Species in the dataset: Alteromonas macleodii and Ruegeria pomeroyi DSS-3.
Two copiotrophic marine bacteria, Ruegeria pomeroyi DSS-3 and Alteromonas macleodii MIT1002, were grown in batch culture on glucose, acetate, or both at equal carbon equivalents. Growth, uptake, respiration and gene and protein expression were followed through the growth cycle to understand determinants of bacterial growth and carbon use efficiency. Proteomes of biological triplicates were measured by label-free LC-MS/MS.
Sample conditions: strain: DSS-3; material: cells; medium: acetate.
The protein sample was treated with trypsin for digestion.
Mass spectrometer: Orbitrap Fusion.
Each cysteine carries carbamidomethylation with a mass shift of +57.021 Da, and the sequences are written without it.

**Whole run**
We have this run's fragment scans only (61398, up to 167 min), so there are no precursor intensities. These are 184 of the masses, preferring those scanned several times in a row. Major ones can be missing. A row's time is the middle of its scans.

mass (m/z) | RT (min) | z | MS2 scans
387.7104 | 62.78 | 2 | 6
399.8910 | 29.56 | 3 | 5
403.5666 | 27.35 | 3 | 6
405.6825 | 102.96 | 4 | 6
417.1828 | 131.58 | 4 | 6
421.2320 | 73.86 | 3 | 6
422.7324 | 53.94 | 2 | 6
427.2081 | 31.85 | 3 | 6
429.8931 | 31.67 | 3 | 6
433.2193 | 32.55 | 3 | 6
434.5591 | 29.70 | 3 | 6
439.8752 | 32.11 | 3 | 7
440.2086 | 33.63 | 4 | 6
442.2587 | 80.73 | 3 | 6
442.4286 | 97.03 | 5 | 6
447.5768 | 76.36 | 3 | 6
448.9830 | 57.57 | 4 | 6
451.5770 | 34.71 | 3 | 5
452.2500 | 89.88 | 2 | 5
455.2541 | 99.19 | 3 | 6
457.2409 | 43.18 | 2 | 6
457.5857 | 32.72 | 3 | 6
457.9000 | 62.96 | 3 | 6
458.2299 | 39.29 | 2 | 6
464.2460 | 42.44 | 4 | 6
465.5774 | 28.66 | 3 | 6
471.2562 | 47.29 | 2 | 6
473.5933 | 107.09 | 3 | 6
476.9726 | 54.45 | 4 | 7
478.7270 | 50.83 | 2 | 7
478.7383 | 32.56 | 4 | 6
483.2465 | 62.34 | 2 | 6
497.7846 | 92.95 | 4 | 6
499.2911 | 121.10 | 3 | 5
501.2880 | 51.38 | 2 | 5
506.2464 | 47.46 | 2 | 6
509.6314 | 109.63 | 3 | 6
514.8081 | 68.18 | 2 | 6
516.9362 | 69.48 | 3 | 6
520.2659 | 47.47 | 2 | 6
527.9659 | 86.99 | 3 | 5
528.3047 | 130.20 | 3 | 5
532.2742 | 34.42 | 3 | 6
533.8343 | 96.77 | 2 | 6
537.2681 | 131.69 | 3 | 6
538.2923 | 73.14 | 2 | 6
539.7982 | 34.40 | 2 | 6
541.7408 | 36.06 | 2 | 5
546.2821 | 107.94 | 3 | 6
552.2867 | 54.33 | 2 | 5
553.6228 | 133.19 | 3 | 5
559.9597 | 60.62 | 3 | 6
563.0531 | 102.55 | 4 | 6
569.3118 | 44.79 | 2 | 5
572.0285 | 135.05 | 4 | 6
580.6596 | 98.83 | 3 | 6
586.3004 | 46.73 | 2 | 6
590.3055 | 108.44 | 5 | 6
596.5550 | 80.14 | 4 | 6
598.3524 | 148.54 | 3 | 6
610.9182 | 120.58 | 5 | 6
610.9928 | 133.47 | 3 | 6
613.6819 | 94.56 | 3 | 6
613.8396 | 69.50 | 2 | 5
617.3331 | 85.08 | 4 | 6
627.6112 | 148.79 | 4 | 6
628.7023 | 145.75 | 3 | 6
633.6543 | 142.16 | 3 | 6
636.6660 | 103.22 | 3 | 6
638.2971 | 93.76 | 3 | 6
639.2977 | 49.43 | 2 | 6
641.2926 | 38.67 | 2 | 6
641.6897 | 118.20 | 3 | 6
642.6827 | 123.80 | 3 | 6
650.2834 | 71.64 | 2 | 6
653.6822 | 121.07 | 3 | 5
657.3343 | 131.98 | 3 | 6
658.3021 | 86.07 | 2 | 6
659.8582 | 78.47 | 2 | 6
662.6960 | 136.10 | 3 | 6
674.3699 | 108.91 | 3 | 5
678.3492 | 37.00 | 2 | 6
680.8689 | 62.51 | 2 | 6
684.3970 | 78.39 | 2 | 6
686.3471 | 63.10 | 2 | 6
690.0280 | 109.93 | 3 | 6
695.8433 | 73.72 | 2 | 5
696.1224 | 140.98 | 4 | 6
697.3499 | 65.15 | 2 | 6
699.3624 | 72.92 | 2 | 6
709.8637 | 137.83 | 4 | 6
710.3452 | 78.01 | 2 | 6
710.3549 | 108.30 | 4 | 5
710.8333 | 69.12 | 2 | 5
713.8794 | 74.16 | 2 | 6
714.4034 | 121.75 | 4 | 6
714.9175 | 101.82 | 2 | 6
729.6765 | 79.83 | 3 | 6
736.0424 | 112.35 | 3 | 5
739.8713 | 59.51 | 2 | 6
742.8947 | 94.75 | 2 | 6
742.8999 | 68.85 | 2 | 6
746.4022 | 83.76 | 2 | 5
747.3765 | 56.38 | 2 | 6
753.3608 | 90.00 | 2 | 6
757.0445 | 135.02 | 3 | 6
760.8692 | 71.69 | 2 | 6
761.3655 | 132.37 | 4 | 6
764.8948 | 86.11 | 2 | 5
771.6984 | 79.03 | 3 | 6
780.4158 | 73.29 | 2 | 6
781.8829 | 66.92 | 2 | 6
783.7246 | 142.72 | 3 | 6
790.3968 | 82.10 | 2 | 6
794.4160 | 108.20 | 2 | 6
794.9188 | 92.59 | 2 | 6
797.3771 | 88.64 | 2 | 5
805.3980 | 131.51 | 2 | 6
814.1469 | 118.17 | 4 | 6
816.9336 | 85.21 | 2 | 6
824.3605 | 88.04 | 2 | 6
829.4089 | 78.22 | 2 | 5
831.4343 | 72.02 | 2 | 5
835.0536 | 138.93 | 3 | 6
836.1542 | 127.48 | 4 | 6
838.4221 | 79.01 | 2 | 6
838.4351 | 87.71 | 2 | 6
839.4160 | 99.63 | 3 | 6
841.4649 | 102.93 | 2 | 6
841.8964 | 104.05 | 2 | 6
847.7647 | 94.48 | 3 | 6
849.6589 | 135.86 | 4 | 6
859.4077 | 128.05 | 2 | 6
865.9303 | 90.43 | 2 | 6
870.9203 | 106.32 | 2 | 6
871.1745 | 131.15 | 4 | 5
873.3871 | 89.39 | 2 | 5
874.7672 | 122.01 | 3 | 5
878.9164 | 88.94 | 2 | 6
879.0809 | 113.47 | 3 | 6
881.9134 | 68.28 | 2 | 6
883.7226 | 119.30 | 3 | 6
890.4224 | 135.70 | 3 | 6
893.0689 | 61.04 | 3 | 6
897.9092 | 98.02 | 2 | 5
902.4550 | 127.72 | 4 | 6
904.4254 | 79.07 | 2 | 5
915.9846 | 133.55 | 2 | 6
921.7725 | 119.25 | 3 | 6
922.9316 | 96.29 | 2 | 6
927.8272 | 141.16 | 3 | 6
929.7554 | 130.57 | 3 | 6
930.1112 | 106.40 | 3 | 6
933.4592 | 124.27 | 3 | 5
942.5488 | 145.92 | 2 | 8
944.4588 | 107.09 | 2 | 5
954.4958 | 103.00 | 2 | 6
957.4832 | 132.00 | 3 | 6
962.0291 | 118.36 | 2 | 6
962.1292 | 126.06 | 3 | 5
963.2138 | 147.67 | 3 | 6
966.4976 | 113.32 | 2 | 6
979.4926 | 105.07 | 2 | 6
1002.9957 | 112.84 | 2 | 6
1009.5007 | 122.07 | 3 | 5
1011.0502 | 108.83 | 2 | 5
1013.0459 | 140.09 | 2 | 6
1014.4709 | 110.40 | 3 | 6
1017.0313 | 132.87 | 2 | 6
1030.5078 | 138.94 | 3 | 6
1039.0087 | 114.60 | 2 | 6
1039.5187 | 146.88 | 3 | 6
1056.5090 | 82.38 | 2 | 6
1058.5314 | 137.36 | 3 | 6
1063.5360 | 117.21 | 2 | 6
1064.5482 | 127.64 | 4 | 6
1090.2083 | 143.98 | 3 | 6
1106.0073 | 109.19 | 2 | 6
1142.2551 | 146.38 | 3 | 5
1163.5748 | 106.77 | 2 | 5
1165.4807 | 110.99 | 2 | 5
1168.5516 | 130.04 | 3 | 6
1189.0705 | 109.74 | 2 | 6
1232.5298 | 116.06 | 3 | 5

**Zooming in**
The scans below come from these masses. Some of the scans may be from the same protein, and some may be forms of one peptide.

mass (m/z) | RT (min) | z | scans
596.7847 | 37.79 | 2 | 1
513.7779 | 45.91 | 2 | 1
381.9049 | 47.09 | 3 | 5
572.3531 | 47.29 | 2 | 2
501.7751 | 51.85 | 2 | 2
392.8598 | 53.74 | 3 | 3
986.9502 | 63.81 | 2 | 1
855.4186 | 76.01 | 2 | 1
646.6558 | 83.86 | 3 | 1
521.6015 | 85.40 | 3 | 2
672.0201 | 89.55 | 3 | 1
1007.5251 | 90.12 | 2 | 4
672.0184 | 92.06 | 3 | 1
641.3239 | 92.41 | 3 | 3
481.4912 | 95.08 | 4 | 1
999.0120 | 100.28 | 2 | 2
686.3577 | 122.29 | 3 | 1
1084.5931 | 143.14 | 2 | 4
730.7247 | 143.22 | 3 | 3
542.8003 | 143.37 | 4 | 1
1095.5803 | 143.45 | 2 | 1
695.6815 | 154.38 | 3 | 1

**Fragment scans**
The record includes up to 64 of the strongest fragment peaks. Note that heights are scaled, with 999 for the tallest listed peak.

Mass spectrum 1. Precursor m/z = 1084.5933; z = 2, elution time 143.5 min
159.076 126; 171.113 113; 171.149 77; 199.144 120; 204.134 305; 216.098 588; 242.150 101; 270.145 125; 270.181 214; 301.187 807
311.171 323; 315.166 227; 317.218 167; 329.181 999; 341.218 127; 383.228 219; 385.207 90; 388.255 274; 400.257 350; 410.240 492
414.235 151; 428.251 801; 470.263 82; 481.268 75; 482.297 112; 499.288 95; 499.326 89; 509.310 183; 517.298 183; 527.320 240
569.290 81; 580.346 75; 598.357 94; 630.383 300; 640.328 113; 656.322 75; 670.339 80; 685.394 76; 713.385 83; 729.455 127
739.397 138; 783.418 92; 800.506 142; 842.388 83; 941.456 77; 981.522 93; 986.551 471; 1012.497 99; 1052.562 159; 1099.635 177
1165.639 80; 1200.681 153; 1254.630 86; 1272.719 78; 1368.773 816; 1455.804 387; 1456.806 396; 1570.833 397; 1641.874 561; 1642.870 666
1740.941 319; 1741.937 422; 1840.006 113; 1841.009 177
Best candidate: SAGIVVADSPATLGEAVLEAIGK
Match confidence: secure
Protein: Succinate--CoA ligase [ADP-forming] subunit alpha (sucD, Q5LXC5)
Fragment annotation: 204.134 [y2], 317.218 [y3], 388.255 [y4], 517.298 [y5], 630.383 [y6], 729.455 [y7], 986.551 [y10], 1099.635 [y11], 1200.681 [y12], 1368.773 [y14], 1455.804 [y15], 1570.833 [y16], 1641.874 [y17], 1740.941 [y18], 1840.006 [y19], 159.076 [b2], 216.098 [b3], 329.181 [b4], 428.251 [b5], 527.320 [b6], 598.357 [b7], 713.385 [b8], 499.288 [y5-H2O], 311.171 [b4-H2O], 410.240 [b5-H2O], 509.310 [b6-H2O], 580.346 [b7-H2O], 301.187 [a4], 400.257 [a5], 499.326 [a6], 171.113 [GI internal], 171.149 [VV-CO internal], 199.144 [VV internal], 242.150 [AGI internal], 270.145 [PAT internal], 270.181 [GIV internal], 341.218 [AGIV internal], 383.228 [PATL internal], 385.207 [VVAD internal], 569.290 [PATLGE internal], 1456.806 [y15+i], 1642.870 [y17+i], 1741.937 [y18+i], 1841.009 [y19+i]

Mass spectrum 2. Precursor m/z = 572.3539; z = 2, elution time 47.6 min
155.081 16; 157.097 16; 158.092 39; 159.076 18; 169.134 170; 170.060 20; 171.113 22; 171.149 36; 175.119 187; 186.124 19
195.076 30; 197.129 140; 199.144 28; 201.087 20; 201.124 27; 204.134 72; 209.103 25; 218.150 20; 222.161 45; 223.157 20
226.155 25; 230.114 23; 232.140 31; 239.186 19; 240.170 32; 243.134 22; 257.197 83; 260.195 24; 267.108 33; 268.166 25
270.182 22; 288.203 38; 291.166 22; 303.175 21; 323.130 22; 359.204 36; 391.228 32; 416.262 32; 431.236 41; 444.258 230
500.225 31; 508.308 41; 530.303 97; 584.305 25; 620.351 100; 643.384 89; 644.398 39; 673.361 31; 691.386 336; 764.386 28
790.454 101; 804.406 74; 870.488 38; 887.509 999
Best candidate: KKPVAGFIAGR
Match confidence: secure
Protein: Succinate--CoA ligase [ADP-forming] subunit alpha (sucD, Q5LXC5)
Fragment annotation: 175.119 [y1], 232.140 [y2], 303.175 [y3], 416.262 [y4], 620.351 [y6], 691.386 [y7], 790.454 [y8], 887.509 [y9], 444.258 [y9^2], 508.308 [y10^2], 257.197 [b2], 158.092 [y1-NH3], 870.488 [y9-NH3], 239.186 [b2-H2O], 240.170 [b2-NH3], 169.134 [PV-CO internal], 171.113 [VA internal], 197.129 [PV internal], 226.155 [KP internal], 268.166 [PVA internal]

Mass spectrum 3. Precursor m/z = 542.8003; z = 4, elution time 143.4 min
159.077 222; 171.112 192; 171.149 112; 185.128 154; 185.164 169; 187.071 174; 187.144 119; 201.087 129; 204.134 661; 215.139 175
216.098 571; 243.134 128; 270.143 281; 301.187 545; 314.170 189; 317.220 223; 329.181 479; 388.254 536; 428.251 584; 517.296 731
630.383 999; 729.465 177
The same neutral mass as scan 1, in a different charge state and at about the same time. Shared peaks include scan 1's b3, b4, b5, y2, y3, y4, y5 and y6.
Best candidate: SAGIVVADSPATLGEAVLEAIGK
Match confidence: probable
Protein: Succinate--CoA ligase [ADP-forming] subunit alpha (sucD, Q5LXC5)
Fragment annotation: 204.134 [y2], 317.220 [y3], 388.254 [y4], 517.296 [y5], 630.383 [y6], 159.077 [b2], 216.098 [b3], 329.181 [b4], 428.251 [b5], 301.187 [a4], 171.112 [GI internal], 185.128 [AI internal], 187.071 [AD internal], 187.144 [TL-CO internal], 201.087 [EA internal], 215.139 [TL internal], 243.134 [LE internal], 270.143 [PAT internal], 314.170 [LEA internal]

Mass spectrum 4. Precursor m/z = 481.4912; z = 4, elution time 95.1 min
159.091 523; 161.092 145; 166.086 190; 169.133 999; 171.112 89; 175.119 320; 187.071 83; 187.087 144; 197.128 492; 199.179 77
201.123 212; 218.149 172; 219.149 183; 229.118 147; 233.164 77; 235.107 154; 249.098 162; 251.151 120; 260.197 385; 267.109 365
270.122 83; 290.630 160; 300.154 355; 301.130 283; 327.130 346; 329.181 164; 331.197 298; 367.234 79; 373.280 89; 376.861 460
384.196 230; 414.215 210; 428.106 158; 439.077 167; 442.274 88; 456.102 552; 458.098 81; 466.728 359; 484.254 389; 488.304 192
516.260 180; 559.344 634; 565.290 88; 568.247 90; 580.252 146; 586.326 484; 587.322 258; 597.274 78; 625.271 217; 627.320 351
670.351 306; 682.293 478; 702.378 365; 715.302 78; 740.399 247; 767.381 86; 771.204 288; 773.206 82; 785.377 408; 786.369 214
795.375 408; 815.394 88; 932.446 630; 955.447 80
Best candidate: GGMEHLGLPVFN(deam)SVHEAK
Match confidence: secure
Protein: Succinate--CoA ligase [ADP-forming] subunit alpha (sucD, Q5LXC5)
Fragment annotation: 218.149 [y2], 484.254 [y4], 670.351 [y6], 785.377 [y7], 932.446 [y8], 466.728 [y8^2], 516.260 [y9^2], 376.861 [y10^3], 625.271 [b6], 682.293 [b7], 795.375 [b8], 201.123 [y2-NH3], 329.181 [y3-H2O], 767.381 [a8], 367.234 [GLPV internal]

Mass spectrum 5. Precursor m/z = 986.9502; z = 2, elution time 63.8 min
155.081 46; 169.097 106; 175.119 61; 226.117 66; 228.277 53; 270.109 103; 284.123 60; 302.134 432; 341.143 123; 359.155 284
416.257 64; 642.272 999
Best candidate: LAYQNTGPDTAAQPADGPAD
Match confidence: uncertain
Protein: Cyclic nucleotide-binding domain protein (SPO0492, Q5LW51), if the peptide is right
Fragment annotation: 302.134 [y3], 359.155 [y4], 642.272 [y7], 284.123 [y3-H2O], 341.143 [y4-H2O], 155.081 [GP internal], 169.097 [PA internal], 226.117 [QP internal], 270.109 [GPD internal]

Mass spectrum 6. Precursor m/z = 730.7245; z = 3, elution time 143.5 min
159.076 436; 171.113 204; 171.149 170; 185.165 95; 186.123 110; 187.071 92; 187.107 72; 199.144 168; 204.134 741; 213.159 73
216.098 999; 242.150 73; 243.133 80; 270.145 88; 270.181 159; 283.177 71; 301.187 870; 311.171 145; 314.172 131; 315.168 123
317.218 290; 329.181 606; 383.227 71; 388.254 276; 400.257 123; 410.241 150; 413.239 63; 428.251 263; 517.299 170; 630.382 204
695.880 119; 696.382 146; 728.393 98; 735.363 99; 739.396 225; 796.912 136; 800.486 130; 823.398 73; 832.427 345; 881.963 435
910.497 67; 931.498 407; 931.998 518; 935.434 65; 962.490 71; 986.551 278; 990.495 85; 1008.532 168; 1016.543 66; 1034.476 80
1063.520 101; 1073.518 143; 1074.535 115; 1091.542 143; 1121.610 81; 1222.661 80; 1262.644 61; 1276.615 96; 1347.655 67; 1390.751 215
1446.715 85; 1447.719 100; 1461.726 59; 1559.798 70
Best candidate: none found

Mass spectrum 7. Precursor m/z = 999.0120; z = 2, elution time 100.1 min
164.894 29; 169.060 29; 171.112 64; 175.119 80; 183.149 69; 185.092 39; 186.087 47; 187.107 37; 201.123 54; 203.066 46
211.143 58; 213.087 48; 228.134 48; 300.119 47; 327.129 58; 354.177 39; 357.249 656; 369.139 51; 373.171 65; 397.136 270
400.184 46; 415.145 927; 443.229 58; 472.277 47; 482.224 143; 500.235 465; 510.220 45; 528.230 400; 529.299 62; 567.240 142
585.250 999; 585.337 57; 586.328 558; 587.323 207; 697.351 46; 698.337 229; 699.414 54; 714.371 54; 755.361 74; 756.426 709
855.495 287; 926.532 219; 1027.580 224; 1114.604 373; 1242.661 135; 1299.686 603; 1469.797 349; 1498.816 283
Best candidate: (pyro)-QTSDIGLGQSTAVGIGGDPIK
Match confidence: secure
Protein: Succinate--CoA ligase [ADP-forming] subunit alpha (sucD, Q5LXC5)
Fragment annotation: 357.249 [y3], 472.277 [y4], 529.299 [y5], 756.426 [y8], 855.495 [y9], 926.532 [y10], 1027.580 [y11], 1114.604 [y12], 1242.661 [y13], 1299.686 [y14], 1469.797 [y16], 213.087 [b2], 300.119 [b3], 415.145 [b4], 528.230 [b5], 585.250 [b6], 698.337 [b7], 755.361 [b8], 397.136 [b4-H2O], 510.220 [b5-H2O], 567.240 [b6-H2O], 185.092 [a2], 500.235 [a5], 171.112 [IG internal], 183.149 [PI-CO internal], 186.087 [GQ internal], 203.066 [SD internal], 211.143 [PI internal], 228.134 [GLG internal], 327.129 [GGDP internal], 373.171 [SDIG internal]

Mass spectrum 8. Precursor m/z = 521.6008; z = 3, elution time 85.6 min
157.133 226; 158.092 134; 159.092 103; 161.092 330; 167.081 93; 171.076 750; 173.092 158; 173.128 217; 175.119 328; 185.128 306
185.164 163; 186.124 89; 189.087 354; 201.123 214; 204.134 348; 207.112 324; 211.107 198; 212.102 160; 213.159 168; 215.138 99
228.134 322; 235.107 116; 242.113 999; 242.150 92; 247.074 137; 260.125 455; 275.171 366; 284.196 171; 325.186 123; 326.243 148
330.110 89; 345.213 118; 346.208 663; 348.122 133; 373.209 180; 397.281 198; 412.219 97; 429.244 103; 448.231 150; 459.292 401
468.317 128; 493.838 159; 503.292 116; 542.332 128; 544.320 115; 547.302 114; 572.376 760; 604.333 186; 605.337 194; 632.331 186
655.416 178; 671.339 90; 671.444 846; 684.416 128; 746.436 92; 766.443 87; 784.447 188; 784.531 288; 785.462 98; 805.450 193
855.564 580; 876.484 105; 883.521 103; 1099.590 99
Best candidate: ESSPAAMAAIETGVAR selected as M+2
Match confidence: outside chance
Protein: Cyclic nucleotide-binding domain protein (SPO0492, Q5LW51), if the peptide is right
Fragment annotation: 175.119 [y1], 503.292 [y5], 632.331 [y6], 373.209 [y7^2], 158.092 [y1-NH3], 189.087 [a2]

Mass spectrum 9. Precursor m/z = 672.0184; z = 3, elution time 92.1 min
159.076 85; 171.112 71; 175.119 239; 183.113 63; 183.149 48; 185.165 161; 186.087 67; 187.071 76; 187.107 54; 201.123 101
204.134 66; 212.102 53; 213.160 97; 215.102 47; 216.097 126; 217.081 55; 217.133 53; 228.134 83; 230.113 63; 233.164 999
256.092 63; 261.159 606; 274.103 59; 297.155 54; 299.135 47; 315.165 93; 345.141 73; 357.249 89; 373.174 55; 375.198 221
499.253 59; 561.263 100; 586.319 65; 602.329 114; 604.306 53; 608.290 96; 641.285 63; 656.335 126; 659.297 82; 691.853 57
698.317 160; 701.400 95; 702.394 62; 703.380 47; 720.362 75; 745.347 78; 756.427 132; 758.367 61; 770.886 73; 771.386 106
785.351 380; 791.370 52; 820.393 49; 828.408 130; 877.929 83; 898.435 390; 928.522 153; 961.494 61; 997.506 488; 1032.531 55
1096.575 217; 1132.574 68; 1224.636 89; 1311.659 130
Compared with scan 7, the neutral mass is about 17.02 Da heavier. The peaks in common include scan 7's y3 and y8. Shifted by that mass: scan 7's b2 to 230.113.
Best candidate: QTSDIGLGQSTAVGIGGDPIK
Match confidence: uncertain
Protein: Succinate--CoA ligase [ADP-forming] subunit alpha (sucD, Q5LXC5), if the peptide is right
Fragment annotation: 357.249 [y3], 586.319 [y6], 756.427 [y8], 230.113 [b2], 1224.636 [y13-H2O], 212.102 [b2-H2O], 299.135 [b3-H2O]
Probable co-eluting peptide: FLVDTGASQVVLSHADAER (3+), giving 175.119 [y1], 261.159 [b2], 375.198 [y3], 561.263 [y5], 698.317 [y6], 785.351 [y7], 898.435 [y8], 997.506 [y9], 1096.575 [y10], 1311.659 [y12]

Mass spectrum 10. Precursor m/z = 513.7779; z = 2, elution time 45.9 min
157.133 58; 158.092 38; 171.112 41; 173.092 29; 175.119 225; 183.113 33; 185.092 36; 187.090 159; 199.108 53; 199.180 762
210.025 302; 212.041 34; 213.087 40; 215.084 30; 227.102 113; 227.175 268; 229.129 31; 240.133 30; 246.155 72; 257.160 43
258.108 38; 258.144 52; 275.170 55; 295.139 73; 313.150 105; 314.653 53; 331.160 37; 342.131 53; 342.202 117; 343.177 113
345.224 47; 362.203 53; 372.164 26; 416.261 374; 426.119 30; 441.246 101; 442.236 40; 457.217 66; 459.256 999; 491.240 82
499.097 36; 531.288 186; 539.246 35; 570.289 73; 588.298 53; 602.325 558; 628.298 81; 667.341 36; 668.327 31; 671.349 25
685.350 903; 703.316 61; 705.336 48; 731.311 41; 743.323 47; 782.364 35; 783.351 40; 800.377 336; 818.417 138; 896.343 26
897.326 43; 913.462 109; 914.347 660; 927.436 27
Best candidate: ILDPEPSQK
Match confidence: secure
Protein: Amino acid deaminase, putative (SPO0428, Q5LWB4)
Fragment annotation: 275.170 [y2], 362.203 [y3], 459.256 [y4], 588.298 [y5], 685.350 [y6], 343.177 [y6^2], 800.377 [y7], 913.462 [y8], 227.175 [b2], 342.202 [b3], 257.160 [y2-H2O], 258.144 [y2-NH3], 441.246 [y4-H2O], 570.289 [y5-H2O], 667.341 [y6-H2O], 668.327 [y6-NH3], 782.364 [y7-H2O], 783.351 [y7-NH3], 199.180 [a2], 185.092 [PS internal], 199.108 [PE-CO internal], 213.087 [DP internal], 227.102 [PE internal], 295.139 [PSQ-H2O internal], 313.150 [PSQ internal], 342.131 [DPE internal], 539.246 [PEPSQ internal]

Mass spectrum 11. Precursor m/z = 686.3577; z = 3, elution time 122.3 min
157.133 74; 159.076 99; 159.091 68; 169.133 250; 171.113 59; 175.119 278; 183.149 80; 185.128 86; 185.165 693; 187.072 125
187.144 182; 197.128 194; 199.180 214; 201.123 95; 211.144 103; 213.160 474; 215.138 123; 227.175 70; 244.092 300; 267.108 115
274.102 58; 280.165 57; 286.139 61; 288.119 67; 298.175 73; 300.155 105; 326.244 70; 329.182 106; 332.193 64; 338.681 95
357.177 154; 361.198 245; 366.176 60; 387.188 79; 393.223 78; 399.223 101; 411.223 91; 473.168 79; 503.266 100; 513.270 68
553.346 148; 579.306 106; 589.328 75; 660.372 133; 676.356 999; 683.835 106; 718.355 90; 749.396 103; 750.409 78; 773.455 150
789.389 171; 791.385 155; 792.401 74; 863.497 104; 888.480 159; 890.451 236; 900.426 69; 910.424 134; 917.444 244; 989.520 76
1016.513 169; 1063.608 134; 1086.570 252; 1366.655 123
Best candidate: LVADLATGETPVVDPWAFR
Match confidence: secure
Protein: Amino acid deaminase, putative (SPO0428, Q5LWB4)
Fragment annotation: 175.119 [y1], 393.223 [y3], 579.306 [y4], 676.356 [y5], 338.681 [y5^2], 791.385 [y6], 890.451 [y7], 989.520 [y8], 1086.570 [y9], 213.160 [b2], 399.223 [b4], 387.188 [y6-H2O^2], 185.165 [a2], 280.165 [TPV-H2O internal], 286.139 [VAD internal], 288.119 [TGE internal], 298.175 [TPV internal], 300.155 [ADL internal], 411.223 [PVVD internal], 159.091 [W immonium]

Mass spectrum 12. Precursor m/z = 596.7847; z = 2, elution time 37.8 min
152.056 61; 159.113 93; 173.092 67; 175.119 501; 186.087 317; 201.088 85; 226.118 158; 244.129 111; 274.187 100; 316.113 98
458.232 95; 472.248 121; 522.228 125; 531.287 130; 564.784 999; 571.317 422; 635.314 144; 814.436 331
Best candidate: GGAEDKIEAM(ox)R
Match confidence: probable
Protein: Succinate--CoA ligase [ADP-forming] subunit alpha (sucD, Q5LXC5)
Fragment annotation: 175.119 [y1], 522.228 [y4], 635.314 [y5], 186.087 [b3], 458.232 [y4-CH4SO], 571.317 [y5-CH4SO], 814.436 [y7-CH4SO], 564.784 [prec-CH4SO^2], 316.113 [AED internal]

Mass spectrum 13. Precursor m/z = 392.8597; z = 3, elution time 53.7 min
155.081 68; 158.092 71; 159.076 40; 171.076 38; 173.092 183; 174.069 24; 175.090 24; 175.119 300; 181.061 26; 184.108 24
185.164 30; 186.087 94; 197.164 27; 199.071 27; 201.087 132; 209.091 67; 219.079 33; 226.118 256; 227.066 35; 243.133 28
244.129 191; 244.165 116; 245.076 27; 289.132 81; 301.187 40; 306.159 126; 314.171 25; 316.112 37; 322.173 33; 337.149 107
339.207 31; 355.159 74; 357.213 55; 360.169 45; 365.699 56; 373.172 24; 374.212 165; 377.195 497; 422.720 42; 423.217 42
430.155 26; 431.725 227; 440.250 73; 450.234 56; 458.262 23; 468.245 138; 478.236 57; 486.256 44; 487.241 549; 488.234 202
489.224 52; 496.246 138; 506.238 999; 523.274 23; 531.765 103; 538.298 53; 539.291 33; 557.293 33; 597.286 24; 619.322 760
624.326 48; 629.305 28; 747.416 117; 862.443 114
Relative to scan 12, this peptide measures about 16.00 Da lighter. Recurring here: that scan's b3 and y1. Moved by the same mass: that scan's y4 to 506.238, y5 to 619.322.
Best candidate: GGAEDKIEAMR
Match confidence: secure
Protein: Succinate--CoA ligase [ADP-forming] subunit alpha (sucD, Q5LXC5)
Fragment annotation: 175.119 [y1], 306.159 [y2], 377.195 [y3], 506.238 [y4], 619.322 [y5], 747.416 [y6], 374.212 [y6^2], 862.443 [y7], 431.725 [y7^2], 496.246 [y8^2], 531.765 [y9^2], 186.087 [b3], 430.155 [b5], 289.132 [y2-NH3], 360.169 [y3-NH3], 365.699 [y6-NH3^2], 422.720 [y7-H2O^2], 487.241 [y8-H2O^2], 158.092 [a3], 173.092 [AE-CO internal], 201.087 [AE internal], 227.066 [ED-H2O internal], 243.133 [IE internal], 244.129 [DK internal], 245.076 [ED internal], 314.171 [IEA internal], 316.112 [AED internal], 355.159 [EDK-H2O internal], 357.213 [DKI internal], 373.172 [EDK internal], 486.256 [EDKI internal]

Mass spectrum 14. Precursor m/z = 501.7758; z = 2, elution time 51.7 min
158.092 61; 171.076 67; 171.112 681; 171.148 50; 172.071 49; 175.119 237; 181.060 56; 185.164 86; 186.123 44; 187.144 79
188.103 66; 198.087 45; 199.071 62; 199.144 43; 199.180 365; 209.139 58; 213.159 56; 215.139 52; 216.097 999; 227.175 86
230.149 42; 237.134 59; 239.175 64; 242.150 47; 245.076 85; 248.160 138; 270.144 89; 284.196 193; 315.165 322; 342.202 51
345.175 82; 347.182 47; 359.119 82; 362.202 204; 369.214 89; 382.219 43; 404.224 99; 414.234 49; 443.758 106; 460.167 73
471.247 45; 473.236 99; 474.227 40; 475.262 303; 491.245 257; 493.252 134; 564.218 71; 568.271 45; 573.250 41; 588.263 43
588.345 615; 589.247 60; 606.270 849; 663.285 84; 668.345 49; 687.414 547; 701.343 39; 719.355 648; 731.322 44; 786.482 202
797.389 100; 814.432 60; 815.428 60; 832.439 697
Best candidate: AVLIDENTK
Match confidence: secure
Protein: Succinate--CoA ligase [ADP-forming] subunit alpha (sucD, Q5LXC5)
Fragment annotation: 248.160 [y2], 362.202 [y3], 491.245 [y4], 606.270 [y5], 719.355 [y6], 832.439 [y7], 171.112 [b2], 284.196 [b3], 230.149 [y2-H2O], 345.175 [y3-NH3], 473.236 [y4-H2O], 588.263 [y5-H2O], 589.247 [y5-NH3], 701.343 [y6-H2O], 814.432 [y7-H2O], 185.164 [VL-CO internal], 199.180 [LI-CO internal], 213.159 [VL internal], 227.175 [LI internal], 245.076 [DE internal], 342.202 [LID internal], 359.119 [DEN internal], 460.167 [DENT internal], 471.247 [LIDE internal], 815.428 [y7-H2O+i]
Probable co-eluting peptide: TNVVIASAAR (2+), giving 175.119 [y1], 216.097 [b2], 315.165 [b3], 404.224 [y4], 414.234 [b4], 475.262 [y5], 588.345 [y6], 687.414 [y7], 786.482 [y8]

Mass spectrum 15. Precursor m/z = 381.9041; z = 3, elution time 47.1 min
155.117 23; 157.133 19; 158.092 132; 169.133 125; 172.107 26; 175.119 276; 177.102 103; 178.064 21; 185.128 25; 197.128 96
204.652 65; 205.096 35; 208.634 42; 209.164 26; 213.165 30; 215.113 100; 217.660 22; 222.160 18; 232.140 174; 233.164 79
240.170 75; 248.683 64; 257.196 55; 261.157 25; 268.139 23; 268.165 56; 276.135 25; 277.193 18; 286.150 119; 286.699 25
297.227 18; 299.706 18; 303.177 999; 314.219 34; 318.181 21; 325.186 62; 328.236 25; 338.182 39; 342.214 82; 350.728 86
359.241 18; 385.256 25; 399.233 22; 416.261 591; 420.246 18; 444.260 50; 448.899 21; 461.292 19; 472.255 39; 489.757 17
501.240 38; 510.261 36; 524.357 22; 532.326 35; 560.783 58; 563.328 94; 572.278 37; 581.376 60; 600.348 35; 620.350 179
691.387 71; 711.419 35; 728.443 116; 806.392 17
The same neutral mass as scan 2, at another charge. The peaks in common include that scan's b2, y1, y2, y3, y4, y6, y7 and y9^2.
Best candidate: KKPVAGFIAGR
Match confidence: secure
Protein: Succinate--CoA ligase [ADP-forming] subunit alpha (sucD, Q5LXC5)
Fragment annotation: 175.119 [y1], 232.140 [y2], 303.177 [y3], 416.261 [y4], 208.634 [y4^2], 563.328 [y5], 620.350 [y6], 691.387 [y7], 444.260 [y9^2], 257.196 [b2], 524.357 [b5], 581.376 [b6], 728.443 [b7], 158.092 [y1-NH3], 215.113 [y2-NH3], 286.150 [y3-NH3], 399.233 [y4-NH3], 240.170 [b2-NH3], 711.419 [b7-NH3], 157.133 [IA-CO internal], 169.133 [PV-CO internal], 177.102 [GF-CO internal], 185.128 [IA internal], 197.128 [PV internal], 205.096 [GF internal], 233.164 [FI-CO internal], 261.157 [FI internal], 268.165 [PVA internal], 276.135 [AGF internal], 318.181 [GFI internal], 325.186 [PVAG internal], 472.255 [PVAGF internal]

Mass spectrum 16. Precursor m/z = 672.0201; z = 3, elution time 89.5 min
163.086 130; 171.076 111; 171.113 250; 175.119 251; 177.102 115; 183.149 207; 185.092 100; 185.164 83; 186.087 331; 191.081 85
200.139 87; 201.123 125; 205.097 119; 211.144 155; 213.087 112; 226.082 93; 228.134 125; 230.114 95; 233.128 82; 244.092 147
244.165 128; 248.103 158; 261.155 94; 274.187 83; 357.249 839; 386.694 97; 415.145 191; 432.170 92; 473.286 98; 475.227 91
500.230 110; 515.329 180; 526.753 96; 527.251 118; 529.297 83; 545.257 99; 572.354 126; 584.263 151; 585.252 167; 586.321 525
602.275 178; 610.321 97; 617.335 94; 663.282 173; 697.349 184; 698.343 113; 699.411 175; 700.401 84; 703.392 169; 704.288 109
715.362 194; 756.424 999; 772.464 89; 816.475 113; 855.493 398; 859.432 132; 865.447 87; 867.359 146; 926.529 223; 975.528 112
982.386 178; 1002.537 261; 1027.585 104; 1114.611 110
Against scan 7, the neutral mass is about 17.03 Da heavier. Recurring here: scan 7's y3, y5, y8, y9, y10, y11 and y12. Shifted by that mass: scan 7's b2 to 230.114, b4 to 432.170, b5 to 545.257, b6 to 602.275, b7 to 715.362.
Best candidate: QTSDIGLGQSTAVGIGGDPIK
Match confidence: secure
Protein: Succinate--CoA ligase [ADP-forming] subunit alpha (sucD, Q5LXC5)
Fragment annotation: 357.249 [y3], 529.297 [y5], 586.321 [y6], 699.411 [y7], 756.424 [y8], 855.493 [y9], 926.529 [y10], 1027.585 [y11], 1114.611 [y12], 230.114 [b2], 432.170 [b4], 545.257 [b5], 602.275 [b6], 715.362 [b7], 213.087 [b2-NH3], 415.145 [b4-NH3], 527.251 [b5-H2O], 584.263 [b6-H2O], 585.252 [b6-NH3], 697.349 [b7-H2O], 698.343 [b7-NH3], 171.113 [IG internal], 183.149 [PI-CO internal], 186.087 [GQ internal], 211.144 [PI internal], 228.134 [GLG internal]
Probable co-eluting peptide: ENVGELMVIQGR (2+), giving 175.119 [y1], 244.092 [b2], 473.286 [y4], 572.354 [y5], 703.392 [y6], 816.475 [y7], 1002.537 [y9]

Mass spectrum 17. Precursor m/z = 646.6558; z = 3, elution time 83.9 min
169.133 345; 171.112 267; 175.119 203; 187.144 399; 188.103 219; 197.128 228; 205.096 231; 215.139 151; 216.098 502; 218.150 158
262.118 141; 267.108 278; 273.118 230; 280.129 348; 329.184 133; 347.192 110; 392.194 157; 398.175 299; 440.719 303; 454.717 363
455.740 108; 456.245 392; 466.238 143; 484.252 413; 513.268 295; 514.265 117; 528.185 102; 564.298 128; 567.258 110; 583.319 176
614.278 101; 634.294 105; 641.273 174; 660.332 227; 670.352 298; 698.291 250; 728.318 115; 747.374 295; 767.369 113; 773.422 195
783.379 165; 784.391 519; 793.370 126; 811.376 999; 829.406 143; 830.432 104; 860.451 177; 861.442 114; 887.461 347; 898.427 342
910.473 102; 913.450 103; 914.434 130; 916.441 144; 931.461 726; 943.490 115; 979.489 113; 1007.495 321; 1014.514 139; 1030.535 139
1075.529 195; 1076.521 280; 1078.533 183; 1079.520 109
Compared with scan 4, the neutral mass is about 15.01 Da heavier. The peaks in common include that scan's y2, y4 and y6.
Best candidate: GGM(ox)EHLGLPVFNSVHEAK
Match confidence: secure
Protein: Succinate--CoA ligase [ADP-forming] subunit alpha (sucD, Q5LXC5)
Fragment annotation: 218.150 [y2], 347.192 [y3], 484.252 [y4], 583.319 [y5], 670.352 [y6], 784.391 [y7], 931.461 [y8], 466.238 [y8^2], 1030.535 [y9], 564.298 [y10^2], 528.185 [b5], 641.273 [b6], 698.291 [b7], 811.376 [b8], 454.717 [b9^2], 1007.495 [b10], 329.184 [y3-H2O], 767.369 [y7-NH3], 913.450 [y8-H2O], 914.434 [y8-NH3], 830.432 [y15-NH3^2], 634.294 [b7-CH4SO], 747.374 [b8-CH4SO], 793.370 [b8-H2O], 783.379 [a8]

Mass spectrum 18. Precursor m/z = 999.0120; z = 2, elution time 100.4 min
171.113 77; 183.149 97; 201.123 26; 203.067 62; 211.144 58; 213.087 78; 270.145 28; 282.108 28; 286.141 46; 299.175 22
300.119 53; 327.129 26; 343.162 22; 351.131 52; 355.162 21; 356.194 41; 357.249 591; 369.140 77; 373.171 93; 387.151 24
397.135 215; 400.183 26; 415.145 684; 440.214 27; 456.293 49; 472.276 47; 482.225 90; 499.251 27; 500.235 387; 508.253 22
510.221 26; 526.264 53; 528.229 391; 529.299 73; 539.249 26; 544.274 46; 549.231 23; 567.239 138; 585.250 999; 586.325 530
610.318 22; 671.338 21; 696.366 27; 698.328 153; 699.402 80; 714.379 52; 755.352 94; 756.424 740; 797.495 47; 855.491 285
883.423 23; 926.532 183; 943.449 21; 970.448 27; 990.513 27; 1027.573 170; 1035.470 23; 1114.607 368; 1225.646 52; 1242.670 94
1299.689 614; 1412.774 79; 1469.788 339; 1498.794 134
Same precursor as scan 7 and at about the same time. The peaks in common include that scan's y8, y9, y10, y11, y12, y13, y14 and y16.
Best candidate: (pyro)-QTSDIGLGQSTAVGIGGDPIK
Match confidence: secure
Protein: Succinate--CoA ligase [ADP-forming] subunit alpha (sucD, Q5LXC5)
Fragment annotation: 357.249 [y3], 472.276 [y4], 529.299 [y5], 586.325 [y6], 699.402 [y7], 756.424 [y8], 855.491 [y9], 926.532 [y10], 1027.573 [y11], 1114.607 [y12], 1242.670 [y13], 1299.689 [y14], 1412.774 [y15], 1469.788 [y16], 213.087 [b2], 300.119 [b3], 415.145 [b4], 528.229 [b5], 585.250 [b6], 698.328 [b7], 755.352 [b8], 883.423 [b9], 970.448 [b10], 1225.646 [y13-NH3], 282.108 [b3-H2O], 397.135 [b4-H2O], 510.221 [b5-H2O], 567.239 [b6-H2O], 387.151 [a4], 500.235 [a5], 171.113 [IG internal], 183.149 [PI-CO internal], 203.067 [SD internal], 211.144 [PI internal], 286.141 [DIG internal], 327.129 [GGDP internal], 343.162 [IGGD internal], 356.194 [GLGQ internal], 373.171 [SDIG internal]

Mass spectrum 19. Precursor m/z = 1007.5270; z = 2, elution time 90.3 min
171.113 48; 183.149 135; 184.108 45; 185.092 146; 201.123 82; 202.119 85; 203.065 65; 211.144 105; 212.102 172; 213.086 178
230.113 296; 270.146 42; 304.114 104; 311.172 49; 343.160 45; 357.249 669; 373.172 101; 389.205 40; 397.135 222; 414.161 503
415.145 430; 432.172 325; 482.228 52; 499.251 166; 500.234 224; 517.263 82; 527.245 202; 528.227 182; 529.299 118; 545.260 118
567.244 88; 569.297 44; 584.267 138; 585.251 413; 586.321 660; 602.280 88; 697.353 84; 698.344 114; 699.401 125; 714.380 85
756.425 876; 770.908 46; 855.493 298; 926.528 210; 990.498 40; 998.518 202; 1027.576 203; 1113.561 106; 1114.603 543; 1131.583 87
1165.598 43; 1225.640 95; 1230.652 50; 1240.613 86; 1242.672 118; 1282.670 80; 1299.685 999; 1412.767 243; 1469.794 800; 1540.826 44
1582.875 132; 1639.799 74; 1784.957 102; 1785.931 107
The same neutral mass as scan 16, in a different charge state. Shared peaks include that scan's y5, y6, y7, y8, y9, y10, y11 and y12.
Best candidate: QTSDIGLGQSTAVGIGGDPIK
Match confidence: secure
Protein: Succinate--CoA ligase [ADP-forming] subunit alpha (sucD, Q5LXC5)
Fragment annotation: 357.249 [y3], 529.299 [y5], 586.321 [y6], 699.401 [y7], 756.425 [y8], 855.493 [y9], 926.528 [y10], 1027.576 [y11], 1114.603 [y12], 1242.672 [y13], 1299.685 [y14], 1412.767 [y15], 1469.794 [y16], 1582.875 [y17], 1784.957 [y19], 230.113 [b2], 432.172 [b4], 545.260 [b5], 602.280 [b6], 569.297 [y6-NH3], 1225.640 [y13-NH3], 1282.670 [y14-NH3], 212.102 [b2-H2O], 213.086 [b2-NH3], 414.161 [b4-H2O], 415.145 [b4-NH3], 527.245 [b5-H2O], 528.227 [b5-NH3], 584.267 [b6-H2O], 585.251 [b6-NH3], 697.353 [b7-H2O], 1240.613 [b13-H2O], 1639.799 [b18-H2O], 202.119 [a2], 517.263 [a5], 998.518 [prec-H2O^2], 171.113 [IG internal], 183.149 [PI-CO internal], 203.065 [SD internal], 211.144 [PI internal], 304.114 [TSD internal], 343.160 [IGGD internal], 373.172 [SDIG internal]

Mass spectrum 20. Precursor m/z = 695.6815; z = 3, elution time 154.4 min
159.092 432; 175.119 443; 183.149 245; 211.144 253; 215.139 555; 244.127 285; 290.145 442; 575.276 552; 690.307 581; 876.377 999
Best candidate: EIPLMQAALEIWDGLDDR
Match confidence: probable
Protein: Amino acid deaminase, putative (SPO0428, Q5LWB4)
Fragment annotation: 175.119 [y1], 290.145 [y2], 575.276 [y5], 690.307 [y6], 876.377 [y7], 215.139 [a2], 183.149 [IP-CO internal], 211.144 [IP internal], 159.092 [W immonium]

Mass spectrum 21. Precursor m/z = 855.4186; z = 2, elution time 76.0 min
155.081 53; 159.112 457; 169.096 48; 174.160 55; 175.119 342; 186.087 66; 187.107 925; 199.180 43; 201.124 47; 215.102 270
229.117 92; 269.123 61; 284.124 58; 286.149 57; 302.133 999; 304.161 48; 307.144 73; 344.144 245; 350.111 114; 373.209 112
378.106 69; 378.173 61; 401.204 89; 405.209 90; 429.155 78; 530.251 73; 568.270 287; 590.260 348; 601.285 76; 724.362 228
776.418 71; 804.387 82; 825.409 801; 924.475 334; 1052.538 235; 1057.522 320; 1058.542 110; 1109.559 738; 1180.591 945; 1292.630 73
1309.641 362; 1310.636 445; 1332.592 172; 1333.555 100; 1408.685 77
Best candidate: SVDVEAGQVTGVYTER
Match confidence: secure
Protein: Amino acid deaminase, putative (SPO0428, Q5LWB4)
Fragment annotation: 175.119 [y1], 304.161 [y2], 405.209 [y3], 568.270 [y4], 724.362 [y6], 825.409 [y7], 924.475 [y8], 1052.538 [y9], 1109.559 [y10], 1180.591 [y11], 1309.641 [y12], 1408.685 [y13], 187.107 [b2], 302.133 [b3], 401.204 [b4], 530.251 [b5], 601.285 [b6], 286.149 [y2-H2O], 1292.630 [y12-NH3], 169.096 [b2-H2O], 284.124 [b3-H2O], 159.112 [a2], 373.209 [a4], 186.087 [GQ internal], 201.124 [VT internal], 215.102 [VD internal], 229.117 [VE internal], 344.144 [DVE internal], 1310.636 [y12+i]

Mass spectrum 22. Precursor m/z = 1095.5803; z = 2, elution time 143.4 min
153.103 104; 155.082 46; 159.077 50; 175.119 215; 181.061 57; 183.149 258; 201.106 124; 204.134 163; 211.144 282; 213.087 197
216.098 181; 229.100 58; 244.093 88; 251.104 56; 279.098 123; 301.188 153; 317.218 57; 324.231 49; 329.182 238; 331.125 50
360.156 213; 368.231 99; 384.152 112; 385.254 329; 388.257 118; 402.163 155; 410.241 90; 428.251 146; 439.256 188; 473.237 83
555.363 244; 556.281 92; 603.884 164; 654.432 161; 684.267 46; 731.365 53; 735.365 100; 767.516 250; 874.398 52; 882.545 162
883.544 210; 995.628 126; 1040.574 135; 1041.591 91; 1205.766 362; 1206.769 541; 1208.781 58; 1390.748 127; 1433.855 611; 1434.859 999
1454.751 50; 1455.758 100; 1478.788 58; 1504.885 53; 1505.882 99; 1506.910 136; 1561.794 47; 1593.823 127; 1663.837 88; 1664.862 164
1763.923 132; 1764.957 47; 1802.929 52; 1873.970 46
Best candidate: SAGIVVADSPATLGEAVLEAIGK with a sodium ion in place of a proton (+21.982 Da) (unlocalised)
Match confidence: uncertain
Protein: Succinate--CoA ligase [ADP-forming] subunit alpha (sucD, Q5LXC5), if the peptide is right
Fragment annotation: 204.134 [y2], 317.218 [y3], 388.257 [y4], 1663.837 [y17], 159.077 [b2], 216.098 [b3], 329.182 [b4], 428.251 [b5], 735.365 [b8], 1802.929 [b19], 1873.970 [b20], 410.241 [b5-H2O], 301.188 [a4]

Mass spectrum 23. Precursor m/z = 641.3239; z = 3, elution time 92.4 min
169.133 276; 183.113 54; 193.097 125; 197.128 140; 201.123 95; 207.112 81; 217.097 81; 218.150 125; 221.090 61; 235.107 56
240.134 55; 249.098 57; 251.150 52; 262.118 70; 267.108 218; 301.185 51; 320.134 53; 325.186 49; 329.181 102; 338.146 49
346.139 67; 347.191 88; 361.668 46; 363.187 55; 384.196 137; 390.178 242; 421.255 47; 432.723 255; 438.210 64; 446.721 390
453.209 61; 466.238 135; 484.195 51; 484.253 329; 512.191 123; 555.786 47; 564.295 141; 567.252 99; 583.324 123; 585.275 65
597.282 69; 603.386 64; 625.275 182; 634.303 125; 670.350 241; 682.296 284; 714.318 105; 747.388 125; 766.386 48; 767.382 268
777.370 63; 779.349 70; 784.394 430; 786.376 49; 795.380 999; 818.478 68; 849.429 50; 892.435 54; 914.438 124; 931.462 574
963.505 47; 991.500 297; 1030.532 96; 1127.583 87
Against scan 4, this peptide measures about 0.99 Da lighter. The peaks in common include scan 4's b6, b7, b8, y2, y4 and y6. Shifted by that mass, divided by the ion's charge: scan 4's y7 to 784.394, y8 to 931.462, y8^2 to 466.238.
Best candidate: GGMEHLGLPVFNSVHEAK
Match confidence: secure
Protein: Succinate--CoA ligase [ADP-forming] subunit alpha (sucD, Q5LXC5)
Fragment annotation: 218.150 [y2], 347.191 [y3], 484.253 [y4], 583.324 [y5], 670.350 [y6], 784.394 [y7], 931.462 [y8], 466.238 [y8^2], 1030.532 [y9], 1127.583 [y10], 564.295 [y10^2], 512.191 [b5], 625.275 [b6], 682.296 [b7], 795.380 [b8], 892.435 [b9], 446.721 [b9^2], 991.500 [b10], 201.123 [y2-NH3], 329.181 [y3-H2O], 766.386 [y7-H2O], 914.438 [y8-NH3], 555.786 [y10-NH3^2], 777.370 [b8-H2O], 484.195 [a5], 597.282 [a6], 767.382 [a8], 963.505 [a10], 169.133 [PV-CO internal], 197.128 [PV internal], 249.098 [EH-H2O internal], 251.150 [HL internal], 262.118 [FN internal], 267.108 [EH internal], 320.134 [HEA-H2O internal], 338.146 [HEA internal], 421.255 [HLGL internal], 438.210 [NSVH internal], 453.209 [SVHE internal]

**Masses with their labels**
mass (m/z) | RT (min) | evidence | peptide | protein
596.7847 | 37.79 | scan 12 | GGAEDKIEAM(ox)R | sucD
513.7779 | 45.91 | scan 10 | ILDPEPSQK | Amino acid deaminase, putative (Q5LWB4)
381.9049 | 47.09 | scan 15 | KKPVAGFIAGR | sucD
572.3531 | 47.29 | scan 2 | KKPVAGFIAGR | sucD
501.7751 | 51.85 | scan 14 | AVLIDENTK | sucD
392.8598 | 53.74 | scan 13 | GGAEDKIEAMR | sucD
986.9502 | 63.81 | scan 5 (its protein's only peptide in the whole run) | LAYQNTGPDTAAQPADGPAD (uncertain) | Cyclic nucleotide-binding domain protein (Q5LW51), if the peptide is right (rests on one peptide)
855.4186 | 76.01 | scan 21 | SVDVEAGQVTGVYTER | Amino acid deaminase, putative (Q5LWB4)
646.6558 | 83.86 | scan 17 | GGM(ox)EHLGLPVFNSVHEAK | sucD
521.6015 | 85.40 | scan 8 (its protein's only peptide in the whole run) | ESSPAAMAAIETGVAR selected as M+2 (only a guess) | Cyclic nucleotide-binding domain protein (Q5LW51), if the peptide is right (rests on one peptide)
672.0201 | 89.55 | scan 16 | QTSDIGLGQSTAVGIGGDPIK | sucD
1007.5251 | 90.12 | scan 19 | QTSDIGLGQSTAVGIGGDPIK | sucD
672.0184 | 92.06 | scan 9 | QTSDIGLGQSTAVGIGGDPIK (uncertain) | sucD, if the peptide is right
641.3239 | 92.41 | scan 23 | GGMEHLGLPVFNSVHEAK | sucD
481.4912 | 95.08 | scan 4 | GGMEHLGLPVFN(deam)SVHEAK | sucD
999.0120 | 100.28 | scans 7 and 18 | (pyro)-QTSDIGLGQSTAVGIGGDPIK | sucD
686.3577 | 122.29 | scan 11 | LVADLATGETPVVDPWAFR | Amino acid deaminase, putative (Q5LWB4)
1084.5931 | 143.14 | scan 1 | SAGIVVADSPATLGEAVLEAIGK | sucD
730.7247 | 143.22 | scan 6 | no label | -
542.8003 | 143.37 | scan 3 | SAGIVVADSPATLGEAVLEAIGK | sucD
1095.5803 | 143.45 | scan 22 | SAGIVVADSPATLGEAVLEAIGK, carrying a sodium ion in place of a proton (+21.982 Da) at an undetermined site (only a guess) | sucD, if the peptide is right
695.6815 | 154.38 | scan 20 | EIPLMQAALEIWDGLDDR | Amino acid deaminase, putative (Q5LWB4)

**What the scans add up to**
- Scans 1, 2, 3, 4, 7, 12, 13, 14, 15, 16, 17, 18, 19 and 23: 6 peptides of Succinate--CoA ligase [ADP-forming] subunit alpha (sucD, Q5LXC5). These scans cover residues 2-10, 44-61, 164-184, 231-241 and 261-294 of its 294 residues. Scans 9 and 22 may belong here too.
- Scans 10, 11, 20 and 21: 4 peptides of Amino acid deaminase, putative (SPO0428, Q5LWB4). These scans cover residues 73-90, 188-203, 333-341 and 409-427 of its 443 residues.